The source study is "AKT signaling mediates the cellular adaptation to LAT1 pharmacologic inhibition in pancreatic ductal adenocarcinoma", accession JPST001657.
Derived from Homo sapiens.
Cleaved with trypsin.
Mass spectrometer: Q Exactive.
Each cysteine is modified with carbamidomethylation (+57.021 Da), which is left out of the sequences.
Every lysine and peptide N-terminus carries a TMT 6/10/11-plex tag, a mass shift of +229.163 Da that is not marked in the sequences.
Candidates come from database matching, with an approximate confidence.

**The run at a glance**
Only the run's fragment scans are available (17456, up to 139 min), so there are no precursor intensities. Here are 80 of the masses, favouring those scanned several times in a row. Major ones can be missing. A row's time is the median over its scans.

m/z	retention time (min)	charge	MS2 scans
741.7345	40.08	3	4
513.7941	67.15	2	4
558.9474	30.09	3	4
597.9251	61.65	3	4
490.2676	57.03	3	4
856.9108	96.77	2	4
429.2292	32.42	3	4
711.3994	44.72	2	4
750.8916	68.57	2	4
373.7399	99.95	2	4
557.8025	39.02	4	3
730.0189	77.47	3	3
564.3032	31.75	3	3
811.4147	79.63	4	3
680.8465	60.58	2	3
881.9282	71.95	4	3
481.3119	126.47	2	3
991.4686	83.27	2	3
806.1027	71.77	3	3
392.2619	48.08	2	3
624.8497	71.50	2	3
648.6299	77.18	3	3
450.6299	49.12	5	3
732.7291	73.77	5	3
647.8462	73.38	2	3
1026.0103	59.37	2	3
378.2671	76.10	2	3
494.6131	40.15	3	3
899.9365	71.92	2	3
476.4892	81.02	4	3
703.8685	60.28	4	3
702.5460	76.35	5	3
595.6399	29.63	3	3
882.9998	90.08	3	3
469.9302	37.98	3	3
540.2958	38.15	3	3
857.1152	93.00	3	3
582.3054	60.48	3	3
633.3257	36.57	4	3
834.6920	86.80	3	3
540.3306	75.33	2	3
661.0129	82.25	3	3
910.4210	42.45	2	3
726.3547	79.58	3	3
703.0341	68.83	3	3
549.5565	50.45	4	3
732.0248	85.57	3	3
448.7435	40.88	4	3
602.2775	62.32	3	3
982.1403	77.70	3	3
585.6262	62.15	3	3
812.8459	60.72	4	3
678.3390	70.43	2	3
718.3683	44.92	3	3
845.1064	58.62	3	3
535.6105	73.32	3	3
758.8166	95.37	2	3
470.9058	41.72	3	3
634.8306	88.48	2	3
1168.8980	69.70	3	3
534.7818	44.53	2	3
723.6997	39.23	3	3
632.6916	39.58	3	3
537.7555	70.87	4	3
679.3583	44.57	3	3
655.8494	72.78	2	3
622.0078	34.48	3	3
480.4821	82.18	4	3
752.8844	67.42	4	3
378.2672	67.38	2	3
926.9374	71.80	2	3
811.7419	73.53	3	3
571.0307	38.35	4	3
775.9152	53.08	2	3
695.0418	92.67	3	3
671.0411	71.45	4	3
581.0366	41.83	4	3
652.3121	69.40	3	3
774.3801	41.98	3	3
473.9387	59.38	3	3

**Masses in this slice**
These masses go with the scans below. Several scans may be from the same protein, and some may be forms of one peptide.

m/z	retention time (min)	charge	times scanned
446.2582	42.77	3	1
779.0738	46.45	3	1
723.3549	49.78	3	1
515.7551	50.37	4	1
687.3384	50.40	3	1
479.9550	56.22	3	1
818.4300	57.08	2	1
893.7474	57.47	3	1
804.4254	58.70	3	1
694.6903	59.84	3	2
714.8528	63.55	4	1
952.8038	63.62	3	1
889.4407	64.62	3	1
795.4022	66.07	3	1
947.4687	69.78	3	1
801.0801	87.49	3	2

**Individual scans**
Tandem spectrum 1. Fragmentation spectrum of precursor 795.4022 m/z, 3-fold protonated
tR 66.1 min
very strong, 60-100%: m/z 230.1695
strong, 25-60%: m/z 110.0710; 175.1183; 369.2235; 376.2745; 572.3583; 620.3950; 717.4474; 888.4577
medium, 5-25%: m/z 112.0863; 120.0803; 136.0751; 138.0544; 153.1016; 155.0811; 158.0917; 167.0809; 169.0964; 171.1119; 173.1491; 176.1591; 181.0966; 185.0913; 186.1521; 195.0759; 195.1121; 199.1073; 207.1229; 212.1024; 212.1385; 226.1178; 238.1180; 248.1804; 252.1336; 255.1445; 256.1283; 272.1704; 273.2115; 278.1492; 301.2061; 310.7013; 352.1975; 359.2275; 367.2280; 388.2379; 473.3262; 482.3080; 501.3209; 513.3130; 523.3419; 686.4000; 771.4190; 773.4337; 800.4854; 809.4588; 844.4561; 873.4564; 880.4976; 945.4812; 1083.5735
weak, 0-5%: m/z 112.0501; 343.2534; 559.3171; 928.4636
Assigned peaks: 120.0803 is immonium F | 155.0811 is internal-GP | 171.1119 is internal-PT-CO | 181.0966 is internal-PT-H2O | 195.1121 is internal-PP | 199.1073 is internal-PT | 230.1695 is whole tag | 238.1180 is internal-GPT-H2O | 256.1283 is internal-GPT | 273.2115 is a1 | 301.2061 is b1 | 310.7013 is y3++ | 359.2275 is y4++ | 376.2745 is y1 | 388.2379 is b2 | 473.3262 is a3 | 501.3209 is b3 | 523.3419 is y2 | 572.3583 is b4 | 620.3950 is y3 | 686.4000 is b5 | 717.4474 is y4 | 773.4337 is b6 | 800.4854 is y5-H3PO4 | 888.4577 is b7 | 945.4812 is b8
Best match: ASIANSDGPTAGSQT(+79.97)PPFK, leaning, 80%; else ASIANSDGPT(+79.97)AGSQTPPFK, doubtful, 10%; else ASIANSDGPTAGS(+79.97)QTPPFK, doubtful, 10%

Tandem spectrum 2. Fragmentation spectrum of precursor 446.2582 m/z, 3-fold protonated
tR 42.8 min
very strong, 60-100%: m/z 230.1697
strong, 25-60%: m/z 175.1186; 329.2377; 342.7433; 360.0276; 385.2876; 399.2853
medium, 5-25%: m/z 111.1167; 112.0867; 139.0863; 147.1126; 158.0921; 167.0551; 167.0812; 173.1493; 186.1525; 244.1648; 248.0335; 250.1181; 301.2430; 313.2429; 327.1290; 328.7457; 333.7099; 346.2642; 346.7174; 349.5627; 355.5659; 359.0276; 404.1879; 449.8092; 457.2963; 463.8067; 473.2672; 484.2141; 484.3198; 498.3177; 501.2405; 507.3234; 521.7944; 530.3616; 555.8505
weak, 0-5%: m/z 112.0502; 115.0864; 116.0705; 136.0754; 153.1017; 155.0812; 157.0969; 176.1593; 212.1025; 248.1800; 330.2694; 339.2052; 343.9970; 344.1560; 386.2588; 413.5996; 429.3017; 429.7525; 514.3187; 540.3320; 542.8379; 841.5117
Assigned peaks: nothing assigned
Best match: no peptide assigned

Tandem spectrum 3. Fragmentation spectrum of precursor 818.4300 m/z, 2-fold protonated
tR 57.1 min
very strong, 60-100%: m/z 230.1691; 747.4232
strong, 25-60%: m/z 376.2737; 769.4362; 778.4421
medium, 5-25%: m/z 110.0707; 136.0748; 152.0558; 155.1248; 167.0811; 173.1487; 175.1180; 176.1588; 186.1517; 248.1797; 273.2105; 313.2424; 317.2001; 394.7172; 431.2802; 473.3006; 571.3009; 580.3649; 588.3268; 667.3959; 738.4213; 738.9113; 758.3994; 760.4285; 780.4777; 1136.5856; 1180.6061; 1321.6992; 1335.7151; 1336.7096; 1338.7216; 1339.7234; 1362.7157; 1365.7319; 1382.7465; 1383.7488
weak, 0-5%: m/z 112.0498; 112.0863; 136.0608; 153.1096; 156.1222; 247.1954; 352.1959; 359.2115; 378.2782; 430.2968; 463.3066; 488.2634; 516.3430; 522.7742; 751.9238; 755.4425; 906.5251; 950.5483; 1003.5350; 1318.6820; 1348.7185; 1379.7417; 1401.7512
Assigned peaks: 112.0863 is immonium R-NH3 | 230.1691 is whole tag | 317.2001 is b1 | 376.2737 is y1 | 473.3006 is b2 | 571.3009 is b3-NH3 | 580.3649 is y3 | 588.3268 is b3 | 667.3959 is y4 | 758.3994 is b5-H3PO4 | 769.4362 is parent-H3PO4++ | 780.4777 is y5 | 950.5483 is y7-H3PO4
Best match: SRDTS(+79.97)LSGFK, tentative, 60%; else SRDT(+79.97)SLSGFK, tentative, 40%

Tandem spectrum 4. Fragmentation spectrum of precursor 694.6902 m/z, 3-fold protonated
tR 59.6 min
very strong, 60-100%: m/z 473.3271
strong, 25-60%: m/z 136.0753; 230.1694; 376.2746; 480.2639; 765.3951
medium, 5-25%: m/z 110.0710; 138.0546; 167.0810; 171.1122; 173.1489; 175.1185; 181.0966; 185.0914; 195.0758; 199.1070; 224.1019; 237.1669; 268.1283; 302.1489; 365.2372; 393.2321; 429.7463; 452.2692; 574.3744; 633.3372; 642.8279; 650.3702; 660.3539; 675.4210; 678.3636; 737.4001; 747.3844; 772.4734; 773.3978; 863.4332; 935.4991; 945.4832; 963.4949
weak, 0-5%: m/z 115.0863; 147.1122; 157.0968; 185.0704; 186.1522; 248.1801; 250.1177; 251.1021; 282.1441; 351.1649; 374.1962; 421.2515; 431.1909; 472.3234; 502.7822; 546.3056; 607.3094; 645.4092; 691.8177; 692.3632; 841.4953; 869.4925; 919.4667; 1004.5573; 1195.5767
Assigned peaks: nothing assigned
Best match: not identified

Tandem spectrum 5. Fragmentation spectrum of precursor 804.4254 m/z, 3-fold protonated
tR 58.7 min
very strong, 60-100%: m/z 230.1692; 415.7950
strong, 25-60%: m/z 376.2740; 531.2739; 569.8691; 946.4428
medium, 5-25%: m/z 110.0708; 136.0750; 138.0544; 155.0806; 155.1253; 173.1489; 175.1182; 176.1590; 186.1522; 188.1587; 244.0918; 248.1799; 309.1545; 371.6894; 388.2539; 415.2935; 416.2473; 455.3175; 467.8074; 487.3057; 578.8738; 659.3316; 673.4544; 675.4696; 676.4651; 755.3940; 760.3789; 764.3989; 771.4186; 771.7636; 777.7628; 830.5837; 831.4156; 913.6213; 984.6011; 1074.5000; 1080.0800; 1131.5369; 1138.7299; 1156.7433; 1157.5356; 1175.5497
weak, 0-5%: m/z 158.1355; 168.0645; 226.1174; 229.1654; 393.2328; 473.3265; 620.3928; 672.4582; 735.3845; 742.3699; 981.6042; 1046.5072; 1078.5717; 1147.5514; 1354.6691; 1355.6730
Assigned peaks: 155.0806 is internal-PG | 226.1174 is internal-PGA | 230.1692 is whole tag | 244.0918 is internal-DQ | 376.2740 is y1 | 388.2539 is a1 | 415.7950 is y3++ | 416.2473 is b1 | 455.3175 is internal-PK | 531.2739 is b2 | 569.8691 is y7-H3PO4++ | 620.3928 is y8-H3PO4++ | 659.3316 is b3 | 742.3699 is b4-H2O | 760.3789 is b4 | 771.7636 is parent-H3PO4+++ | 830.5837 is y3 | 831.4156 is b5 | 913.6213 is y4-H3PO4 | 946.4428 is b6 | 1046.5072 is a7 | 1074.5000 is b7 | 1138.7299 is y7-H3PO4 | 1147.5514 is a8 | 1157.5356 is b8-H2O | 1175.5497 is b8
Best match: WDQTADQTPGAT(+79.97)PKK, fairly confident, 95%

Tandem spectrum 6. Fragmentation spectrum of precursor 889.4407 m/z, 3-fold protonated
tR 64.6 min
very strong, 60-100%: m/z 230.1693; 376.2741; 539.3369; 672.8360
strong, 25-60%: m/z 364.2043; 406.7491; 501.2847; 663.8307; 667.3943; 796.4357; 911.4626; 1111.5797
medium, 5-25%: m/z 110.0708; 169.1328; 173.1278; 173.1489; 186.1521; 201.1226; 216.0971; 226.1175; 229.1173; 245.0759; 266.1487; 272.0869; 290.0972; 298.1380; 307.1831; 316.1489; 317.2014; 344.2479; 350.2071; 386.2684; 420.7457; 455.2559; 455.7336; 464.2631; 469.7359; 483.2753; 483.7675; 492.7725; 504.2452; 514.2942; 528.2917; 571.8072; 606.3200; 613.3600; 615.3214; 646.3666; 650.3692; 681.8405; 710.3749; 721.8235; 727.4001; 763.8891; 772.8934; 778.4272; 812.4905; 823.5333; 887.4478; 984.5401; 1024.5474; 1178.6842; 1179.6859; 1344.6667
Assigned peaks: 173.1278 is internal-IS-CO | 201.1226 is internal-IS | 216.0971 is internal-SGA | 229.1173 is internal-DI | 230.1693 is whole tag | 245.0759 is internal-DE | 272.0869 is internal-SSD-H2O | 290.0972 is internal-SSD | 298.1380 is internal-SDI-H2O | 307.1831 is b4-H3PO4++ | 316.1489 is internal-SDI | 364.2043 is b5-H3PO4++ | 376.2741 is y1 | 386.2684 is b1 | 420.7457 is b6-H3PO4++ | 464.2631 is b7-H3PO4++ | 469.7359 is b6++ | 492.7725 is b8-H3PO4++ | 504.2452 is b7-H2O++ | 528.2917 is b9-H3PO4++ | 539.3369 is y2 | 571.8072 is b10-H3PO4++ | 613.3600 is b4-H3PO4 | 615.3214 is b11-H3PO4++ | 650.3692 is y3-NH3 | 667.3943 is y3 | 672.8360 is b12-H3PO4++ | 721.8235 is b12++ | 727.4001 is b5-H3PO4 | 772.8934 is b14-H3PO4++ | 778.4272 is y4-H2O | 796.4357 is y4 | 911.4626 is y5 | 984.5401 is b8-H3PO4 | 1024.5474 is y6 | 1111.5797 is y7 | 1344.6667 is b12-H3PO4
Best match: RTGS(+79.97)NISGASSDISLDEQYK, leaning, 80%; else RT(+79.97)GSNISGASSDISLDEQYK, doubtful, 20%

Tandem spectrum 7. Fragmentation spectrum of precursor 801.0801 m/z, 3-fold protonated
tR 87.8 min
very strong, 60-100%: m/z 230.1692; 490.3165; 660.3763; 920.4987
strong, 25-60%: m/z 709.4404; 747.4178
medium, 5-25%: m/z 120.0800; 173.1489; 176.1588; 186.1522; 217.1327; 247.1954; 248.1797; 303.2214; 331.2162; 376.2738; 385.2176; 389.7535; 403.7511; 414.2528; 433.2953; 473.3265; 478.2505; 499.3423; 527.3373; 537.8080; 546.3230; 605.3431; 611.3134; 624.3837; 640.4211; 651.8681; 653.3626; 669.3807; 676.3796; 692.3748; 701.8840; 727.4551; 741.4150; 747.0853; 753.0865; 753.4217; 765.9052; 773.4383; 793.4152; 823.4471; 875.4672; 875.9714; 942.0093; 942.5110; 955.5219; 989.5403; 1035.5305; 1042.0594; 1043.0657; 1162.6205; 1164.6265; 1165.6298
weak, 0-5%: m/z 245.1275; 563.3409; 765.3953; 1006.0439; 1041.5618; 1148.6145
Assigned peaks: 120.0800 is immonium F | 230.1692 is whole tag | 303.2214 is a1 | 331.2162 is b1 | 376.2738 is y1 | 385.2176 is internal-RLD | 414.2528 is b2-CH4SO | 433.2953 is y2 | 478.2505 is b2 | 490.3165 is y3 | 527.3373 is b3-CH4SO | 563.3409 is a3 | 605.3431 is y4 | 611.3134 is internal-PERLD | 640.4211 is b4-CH4SO | 676.3796 is y5 | 692.3748 is b10-H3PO4++ | 765.9052 is y12++ | 773.4383 is b5-H3PO4 | 823.4471 is y6 | 920.4987 is y7 | 1035.5305 is y8 | 1148.6145 is y9
Best match: TM(+15.99)IIS(+79.97)PERLDPFADGGK, confident, 99%

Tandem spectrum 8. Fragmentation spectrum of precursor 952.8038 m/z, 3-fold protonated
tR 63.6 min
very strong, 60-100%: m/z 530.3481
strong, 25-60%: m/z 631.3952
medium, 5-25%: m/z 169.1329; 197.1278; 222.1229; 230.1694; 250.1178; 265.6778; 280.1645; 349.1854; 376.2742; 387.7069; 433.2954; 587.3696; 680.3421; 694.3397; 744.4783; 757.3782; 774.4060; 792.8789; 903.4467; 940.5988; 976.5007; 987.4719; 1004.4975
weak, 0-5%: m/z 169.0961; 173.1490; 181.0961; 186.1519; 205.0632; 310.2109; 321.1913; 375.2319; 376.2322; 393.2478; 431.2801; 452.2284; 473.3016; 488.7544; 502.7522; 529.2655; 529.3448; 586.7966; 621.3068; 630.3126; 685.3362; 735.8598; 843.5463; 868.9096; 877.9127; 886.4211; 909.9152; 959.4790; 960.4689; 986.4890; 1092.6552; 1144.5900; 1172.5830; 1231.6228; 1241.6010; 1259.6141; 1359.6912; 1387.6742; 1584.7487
Assigned peaks: 169.0961 is internal-PA | 169.1329 is internal-PV-CO | 197.1278 is internal-PV | 205.0632 is internal-M(+15.99)G | 230.1694 is whole tag | 265.6778 is y3++ | 310.2109 is internal-PVL | 321.1913 is b3-H2O++ | 376.2742 is y1 | 387.7069 is b4++ | 433.2954 is y2 | 452.2284 is b5++ | 473.3016 is b2 | 502.7522 is b6++ | 530.3481 is y3 | 586.7966 is b8++ | 621.3068 is b9-H2O++ | 630.3126 is b9++ | 631.3952 is y4 | 685.3362 is b10-H2O++ | 694.3397 is b10++ | 744.4783 is y5 | 757.3782 is b4-NH3 | 774.4060 is b4 | 843.5463 is y6 | 886.4211 is b5-NH3 | 903.4467 is b5 | 909.9152 is b15-H3PO4++ | 940.5988 is y7 | 976.5007 is a6 | 986.4890 is b6-H2O | 987.4719 is b6-NH3 | 1004.4975 is b6 | 1144.5900 is a8 | 1172.5830 is b8 | 1231.6228 is a9 | 1241.6010 is b9-H2O | 1259.6141 is b9 | 1387.6742 is b10 | 1584.7487 is b13-CH4SO
Best match: SRWDETPASQM(+15.99)GGST(+79.97)PVLTPGK, leaning, 75%; else SRWDETPASQM(+15.99)GGS(+79.97)TPVLTPGK, doubtful, 20%

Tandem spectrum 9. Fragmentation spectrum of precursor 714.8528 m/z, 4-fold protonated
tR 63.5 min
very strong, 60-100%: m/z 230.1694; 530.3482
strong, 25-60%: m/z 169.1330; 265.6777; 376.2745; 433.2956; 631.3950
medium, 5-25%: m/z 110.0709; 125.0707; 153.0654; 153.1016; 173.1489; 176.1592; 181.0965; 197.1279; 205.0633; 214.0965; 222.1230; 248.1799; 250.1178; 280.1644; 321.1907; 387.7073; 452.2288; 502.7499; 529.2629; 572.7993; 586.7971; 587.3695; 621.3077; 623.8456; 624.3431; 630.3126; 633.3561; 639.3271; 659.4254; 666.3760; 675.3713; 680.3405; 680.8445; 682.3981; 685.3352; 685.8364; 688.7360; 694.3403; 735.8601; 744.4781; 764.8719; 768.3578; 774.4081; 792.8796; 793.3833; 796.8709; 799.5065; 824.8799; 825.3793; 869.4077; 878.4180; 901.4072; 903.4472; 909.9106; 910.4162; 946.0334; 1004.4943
Assigned peaks: 169.1330 is internal-PV-CO | 197.1279 is internal-PV | 205.0633 is internal-M(+15.99)G | 230.1694 is whole tag | 265.6777 is y3++ | 321.1907 is b3-H2O++ | 376.2745 is y1 | 387.7073 is b4++ | 433.2956 is y2 | 452.2288 is b5++ | 502.7499 is b6++ | 530.3482 is y3 | 586.7971 is b8++ | 621.3077 is b9-H2O++ | 630.3126 is b9++ | 631.3950 is y4 | 685.3352 is b10-H2O++ | 694.3403 is b10++ | 744.4781 is y5 | 774.4081 is b4 | 824.8799 is b13++ | 825.3793 is b13++ isotope | 903.4472 is b5 | 909.9106 is b15-H3PO4++ | 910.4162 is b15-H3PO4++ isotope | 1004.4943 is b6
Best match: SRWDETPASQM(+15.99)GGST(+79.97)PVLTPGK, leaning, 75%; else SRWDETPASQM(+15.99)GGS(+79.97)TPVLTPGK, doubtful, 20%

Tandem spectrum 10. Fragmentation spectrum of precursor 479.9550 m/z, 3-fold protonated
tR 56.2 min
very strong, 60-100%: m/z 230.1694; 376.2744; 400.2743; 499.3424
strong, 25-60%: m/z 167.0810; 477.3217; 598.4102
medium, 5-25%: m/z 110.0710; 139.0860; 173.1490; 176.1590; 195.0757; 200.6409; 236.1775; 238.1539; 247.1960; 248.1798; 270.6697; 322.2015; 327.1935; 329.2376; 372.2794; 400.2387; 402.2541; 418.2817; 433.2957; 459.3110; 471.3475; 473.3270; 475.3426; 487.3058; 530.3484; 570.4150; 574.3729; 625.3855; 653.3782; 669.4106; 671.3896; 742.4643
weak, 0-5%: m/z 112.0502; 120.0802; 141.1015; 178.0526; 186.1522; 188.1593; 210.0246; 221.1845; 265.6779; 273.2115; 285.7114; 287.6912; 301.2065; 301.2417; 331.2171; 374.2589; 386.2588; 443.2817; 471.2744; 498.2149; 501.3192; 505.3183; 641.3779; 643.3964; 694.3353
Assigned peaks: 230.1694 is whole tag | 372.2794 is a2 | 376.2744 is y1 | 400.2743 is b2 | 459.3110 is a3 | 475.3426 is y2 | 487.3058 is b3
Best match: LGSVPVT(+79.97)VK, tentative, 45%; else VVNTYTPGK with an M+1 precursor, doubtful, 5%

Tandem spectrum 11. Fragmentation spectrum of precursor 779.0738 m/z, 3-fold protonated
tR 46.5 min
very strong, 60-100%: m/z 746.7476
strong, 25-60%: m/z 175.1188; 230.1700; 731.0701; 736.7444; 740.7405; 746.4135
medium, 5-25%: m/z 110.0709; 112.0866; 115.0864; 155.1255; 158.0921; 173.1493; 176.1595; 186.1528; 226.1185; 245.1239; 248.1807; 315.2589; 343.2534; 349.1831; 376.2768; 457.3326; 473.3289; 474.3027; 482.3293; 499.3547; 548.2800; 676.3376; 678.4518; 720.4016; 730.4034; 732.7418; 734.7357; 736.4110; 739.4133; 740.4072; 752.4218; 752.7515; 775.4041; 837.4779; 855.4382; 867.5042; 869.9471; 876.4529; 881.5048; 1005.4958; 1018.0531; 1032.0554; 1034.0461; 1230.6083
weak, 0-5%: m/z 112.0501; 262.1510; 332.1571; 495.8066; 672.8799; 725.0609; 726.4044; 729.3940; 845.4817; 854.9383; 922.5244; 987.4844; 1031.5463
Assigned peaks: 112.0866 is immonium R-NH3 | 158.0921 is y1-NH3 | 175.1188 is y1 | 230.1700 is whole tag | 245.1239 is y2-NH3 | 262.1510 is y2 | 315.2589 is a1 | 332.1571 is y3-NH3 | 343.2534 is b1 | 349.1831 is y3 | 482.3293 is b2-NH3 | 499.3547 is b2 | 548.2800 is y5 | 676.3376 is y6 | 678.4518 is b4-NH3 | 746.4135 is parent-H3PO4+++ | 746.7476 is parent-H3PO4+++ isotope | 775.4041 is y7 | 845.4817 is b13-H3PO4++ | 869.9471 is y16-H3PO4++ | 876.4529 is y8 | 987.4844 is y9-H2O | 1005.4958 is y9 | 1032.0554 is b17-H3PO4++ | 1230.6083 is y11
Best match: LRPVSS(+79.97)RPQETVQAQSSR, tentative, 50%; else LRPVS(+79.97)SRPQETVQAQSSR, tentative, 45%

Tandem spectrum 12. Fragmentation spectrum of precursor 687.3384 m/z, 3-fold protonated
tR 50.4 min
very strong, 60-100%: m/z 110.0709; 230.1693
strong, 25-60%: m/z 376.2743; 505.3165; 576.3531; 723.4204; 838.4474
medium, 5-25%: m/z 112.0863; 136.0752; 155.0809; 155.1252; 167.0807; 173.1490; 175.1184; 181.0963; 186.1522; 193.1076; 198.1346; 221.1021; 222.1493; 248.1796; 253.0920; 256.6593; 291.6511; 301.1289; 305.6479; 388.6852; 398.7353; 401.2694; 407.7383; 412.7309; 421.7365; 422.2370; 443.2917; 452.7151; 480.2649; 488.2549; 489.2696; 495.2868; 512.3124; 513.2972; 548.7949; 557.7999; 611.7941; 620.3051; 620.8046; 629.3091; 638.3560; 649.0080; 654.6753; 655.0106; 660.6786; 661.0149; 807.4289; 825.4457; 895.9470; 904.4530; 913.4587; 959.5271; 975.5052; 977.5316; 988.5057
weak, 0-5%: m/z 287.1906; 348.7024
Assigned peaks: 110.0709 is immonium H | 112.0863 is immonium R-NH3 | 136.0752 is immonium Y | 222.1493 is b2++ | 230.1693 is whole tag | 253.0920 is internal-HD | 256.6593 is b3-H3PO4++ | 287.1906 is b1 | 301.1289 is internal-YH | 305.6479 is b3++ | 348.7024 is b5-H3PO4++ | 376.2743 is y1 | 388.6852 is b5-H2O++ | 412.7309 is b6-H3PO4++ | 443.2917 is b2 | 452.7151 is b6-H2O++ | 488.2549 is y6++ | 505.3165 is y2 | 512.3124 is b3-H3PO4 | 576.3531 is y3 | 620.3051 is b9-H3PO4++ | 620.8046 is b9-H3PO4++ isotope | 654.6753 is parent-H3PO4+++ | 655.0106 is parent-H3PO4+++ isotope | 723.4204 is y4 | 838.4474 is y5 | 975.5052 is y6
Best match: GRS(+79.97)PSQYHDFAEK, fairly confident, 95%; else GRSPS(+79.97)QYHDFAEK, doubtful, 5%

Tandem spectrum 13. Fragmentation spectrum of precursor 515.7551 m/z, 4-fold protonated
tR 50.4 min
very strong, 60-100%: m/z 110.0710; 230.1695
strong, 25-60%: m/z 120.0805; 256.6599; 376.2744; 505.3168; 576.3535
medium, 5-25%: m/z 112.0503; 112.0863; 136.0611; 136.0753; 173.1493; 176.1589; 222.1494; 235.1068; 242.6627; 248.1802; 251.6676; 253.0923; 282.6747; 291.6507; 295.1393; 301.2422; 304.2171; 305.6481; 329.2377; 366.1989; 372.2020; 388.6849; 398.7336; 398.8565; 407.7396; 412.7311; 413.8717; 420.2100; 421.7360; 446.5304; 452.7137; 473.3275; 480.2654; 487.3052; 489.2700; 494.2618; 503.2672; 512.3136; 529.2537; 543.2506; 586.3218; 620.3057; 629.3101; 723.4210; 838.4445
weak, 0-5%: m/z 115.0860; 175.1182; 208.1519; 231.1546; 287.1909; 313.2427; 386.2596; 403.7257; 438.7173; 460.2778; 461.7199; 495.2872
The same neutral mass as scan 12, at another charge and at about the same time. Recurring here: that scan's b1, b2++, b3++, y1, y2, y3, y4 and y5.
Assigned peaks: 110.0710 is immonium H | 112.0863 is immonium R-NH3 | 120.0805 is immonium F | 136.0753 is immonium Y | 222.1494 is b2++ | 230.1695 is whole tag | 253.0923 is internal-HD | 256.6599 is b3-H3PO4++ | 287.1909 is b1 | 305.6481 is b3++ | 376.2744 is y1 | 388.6849 is b5-H2O++ | 412.7311 is b6-H3PO4++ | 446.5304 is b9+++ | 452.7137 is b6-H2O++ | 461.7199 is b6++ | 487.3052 is y2-H2O | 494.2618 is b7-H3PO4++ | 505.3168 is y2 | 512.3136 is b3-H3PO4 | 543.2506 is b7++ | 576.3535 is y3 | 620.3057 is b9-H3PO4++ | 723.4210 is y4 | 838.4445 is y5
Best match: GRS(+79.97)PSQYHDFAEK, confident, 99%

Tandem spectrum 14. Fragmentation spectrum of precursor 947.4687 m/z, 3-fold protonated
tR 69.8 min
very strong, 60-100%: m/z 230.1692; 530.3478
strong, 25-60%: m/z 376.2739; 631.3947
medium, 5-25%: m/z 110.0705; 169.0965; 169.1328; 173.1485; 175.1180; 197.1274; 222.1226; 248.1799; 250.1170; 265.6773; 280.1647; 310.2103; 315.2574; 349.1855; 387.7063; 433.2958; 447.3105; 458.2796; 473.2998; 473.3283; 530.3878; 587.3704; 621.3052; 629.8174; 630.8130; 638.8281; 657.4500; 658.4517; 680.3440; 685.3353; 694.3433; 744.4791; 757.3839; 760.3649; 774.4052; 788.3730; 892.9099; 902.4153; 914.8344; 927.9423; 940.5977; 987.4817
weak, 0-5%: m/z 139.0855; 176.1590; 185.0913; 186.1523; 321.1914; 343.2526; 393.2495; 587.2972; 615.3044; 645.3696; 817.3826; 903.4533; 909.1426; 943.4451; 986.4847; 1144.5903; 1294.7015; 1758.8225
Assigned peaks: 169.0965 is internal-PA | 169.1328 is internal-PV-CO | 197.1274 is internal-PV | 230.1692 is whole tag | 265.6773 is y3++ | 310.2103 is internal-PVL | 321.1914 is b3-H2O++ | 376.2739 is y1 | 387.7063 is b4++ | 433.2958 is y2 | 473.2998 is b2 | 530.3478 is y3 | 621.3052 is b9-H2O++ | 631.3947 is y4 | 685.3353 is b10-H2O++ | 694.3433 is b10++ | 744.4791 is y5 | 757.3839 is b4-NH3 | 774.4052 is b4 | 788.3730 is b12++ | 903.4533 is b5 | 940.5977 is y7 | 986.4847 is b6-H2O
Best match: SRWDETPASQMGGST(+79.97)PVLTPGK, tentative, 60%; else SRWDETPASQMGGS(+79.97)TPVLTPGK, doubtful, 15%; else SRWDETPAS(+79.97)QMGGSTPVLTPGK, doubtful, 10%; else SRWDET(+79.97)PASQMGGSTPVLTPGK, doubtful, 5%

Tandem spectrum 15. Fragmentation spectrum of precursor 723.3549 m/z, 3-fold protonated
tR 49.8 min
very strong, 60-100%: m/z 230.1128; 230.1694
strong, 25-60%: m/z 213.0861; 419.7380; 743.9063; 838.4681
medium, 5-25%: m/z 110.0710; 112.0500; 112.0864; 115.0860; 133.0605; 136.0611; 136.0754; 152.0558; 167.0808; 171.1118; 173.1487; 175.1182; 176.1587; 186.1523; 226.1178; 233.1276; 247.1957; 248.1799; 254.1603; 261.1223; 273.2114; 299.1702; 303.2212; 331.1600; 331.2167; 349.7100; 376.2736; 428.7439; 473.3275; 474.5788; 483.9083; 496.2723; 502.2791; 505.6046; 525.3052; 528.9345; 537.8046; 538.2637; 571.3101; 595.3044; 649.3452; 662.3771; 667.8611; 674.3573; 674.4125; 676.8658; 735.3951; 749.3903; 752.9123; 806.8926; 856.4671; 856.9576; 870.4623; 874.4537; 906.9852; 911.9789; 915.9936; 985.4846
Assigned peaks: 112.0864 is immonium R-NH3 | 133.0605 is y1 | 136.0754 is immonium Y | 213.0861 is y2-NH3 | 230.1128 is y2 | 230.1694 is whole tag | 303.2212 is a1 | 331.1600 is y3 | 331.2167 is b1 | 349.7100 is b4++ | 419.7380 is b6-H3PO4++ | 538.2637 is y5-H2O | 595.3044 is b8++ | 806.8926 is b11++ | 838.4681 is b6-H3PO4 | 870.4623 is b13-H3PO4++
Best match: TPNRAS(+79.97)PRPYYPQTPN, fairly confident, 90%

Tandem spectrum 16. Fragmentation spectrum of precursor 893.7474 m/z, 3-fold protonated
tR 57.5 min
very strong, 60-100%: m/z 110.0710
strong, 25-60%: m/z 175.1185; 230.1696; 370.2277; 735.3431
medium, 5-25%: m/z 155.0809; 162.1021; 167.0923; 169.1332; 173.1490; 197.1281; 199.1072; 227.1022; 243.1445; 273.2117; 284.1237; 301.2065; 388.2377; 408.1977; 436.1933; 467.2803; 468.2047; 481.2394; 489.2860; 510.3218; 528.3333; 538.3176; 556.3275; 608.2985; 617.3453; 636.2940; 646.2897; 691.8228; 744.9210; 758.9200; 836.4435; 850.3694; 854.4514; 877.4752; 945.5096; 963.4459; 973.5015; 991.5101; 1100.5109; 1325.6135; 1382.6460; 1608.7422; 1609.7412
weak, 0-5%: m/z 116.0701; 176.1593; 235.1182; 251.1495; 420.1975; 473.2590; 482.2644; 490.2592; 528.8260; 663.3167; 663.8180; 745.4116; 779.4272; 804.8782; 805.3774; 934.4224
Assigned peaks: 110.0710 is immonium H | 155.0809 is internal-PG | 175.1185 is y1 | 199.1072 is internal-PE-CO | 227.1022 is internal-PE | 230.1696 is whole tag | 235.1182 is internal-HP | 251.1495 is internal-HL | 273.2117 is a1 | 284.1237 is internal-PEG | 301.2065 is b1 | 370.2277 is b2-H3PO4 | 436.1933 is internal-PGSGH | 467.2803 is b3-H3PO4 | 468.2047 is b2 | 490.2592 is y4 | 538.3176 is b4-H3PO4 | 608.2985 is a4 | 636.2940 is b4 | 663.3167 is y12++ | 663.8180 is y12++ isotope | 691.8228 is y13++ | 735.3431 is y6 | 779.4272 is b7-H3PO4 | 804.8782 is y15++ | 805.3774 is y15++ isotope | 836.4435 is b8-H3PO4 | 850.3694 is y7 | 934.4224 is b8 | 963.4459 is y8 | 973.5015 is b9-H3PO4 | 1100.5109 is y9 | 1325.6135 is y12 | 1382.6460 is y13 | 1608.7422 is y15 | 1609.7412 is y15 isotope
Best match: AS(+79.97)PAPGSGHPEGPGAHLDMNSLDR, confident, 99%

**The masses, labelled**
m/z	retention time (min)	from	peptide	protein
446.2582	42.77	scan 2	unknown	-
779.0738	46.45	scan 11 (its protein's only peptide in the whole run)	LRPVSS(+79.97)RPQETVQAQSSR (site uncertain)	HROB (rests on one peptide)
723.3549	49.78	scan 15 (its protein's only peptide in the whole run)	TPNRAS(+79.97)PRPYYPQTPN	NCOA6 (rests on one peptide)
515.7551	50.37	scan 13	GRS(+79.97)PSQYHDFAEK	TCF20
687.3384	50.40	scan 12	GRS(+79.97)PSQYHDFAEK (site uncertain)	TCF20
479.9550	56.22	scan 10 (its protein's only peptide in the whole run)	LGSVPVT(+79.97)VK (only a guess)	TCAF1, if the peptide is right (rests on one peptide)
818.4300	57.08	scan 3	SRDTS(+79.97)LSGFK (site uncertain)	SLC12A7
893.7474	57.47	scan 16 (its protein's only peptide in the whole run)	AS(+79.97)PAPGSGHPEGPGAHLDMNSLDR	TOMM70 (rests on one peptide)
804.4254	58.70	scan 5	WDQTADQTPGAT(+79.97)PKK	SF3B1
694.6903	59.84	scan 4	unknown	-
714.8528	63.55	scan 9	SRWDETPASQM(+15.99)GGST(+79.97)PVLTPGK (site uncertain)	SF3B1
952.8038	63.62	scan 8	SRWDETPASQM(+15.99)GGST(+79.97)PVLTPGK (site uncertain)	SF3B1
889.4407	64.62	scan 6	RTGS(+79.97)NISGASSDISLDEQYK (site uncertain)	OSBP
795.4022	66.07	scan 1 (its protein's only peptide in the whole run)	ASIANSDGPTAGSQT(+79.97)PPFK (site uncertain)	PHACTR2 (rests on one peptide)
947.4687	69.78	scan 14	SRWDETPASQMGGST(+79.97)PVLTPGK (site uncertain)	SF3B1
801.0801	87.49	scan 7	TM(+15.99)IIS(+79.97)PERLDPFADGGK	SF3B1

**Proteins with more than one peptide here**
- Scans 5, 7, 8, 9 and 14: 3 peptides of Splicing factor 3B subunit 1 (SF3B1, O75533). These scans cover residues 125-141, 200-214 and 336-357 of its 1304 residues.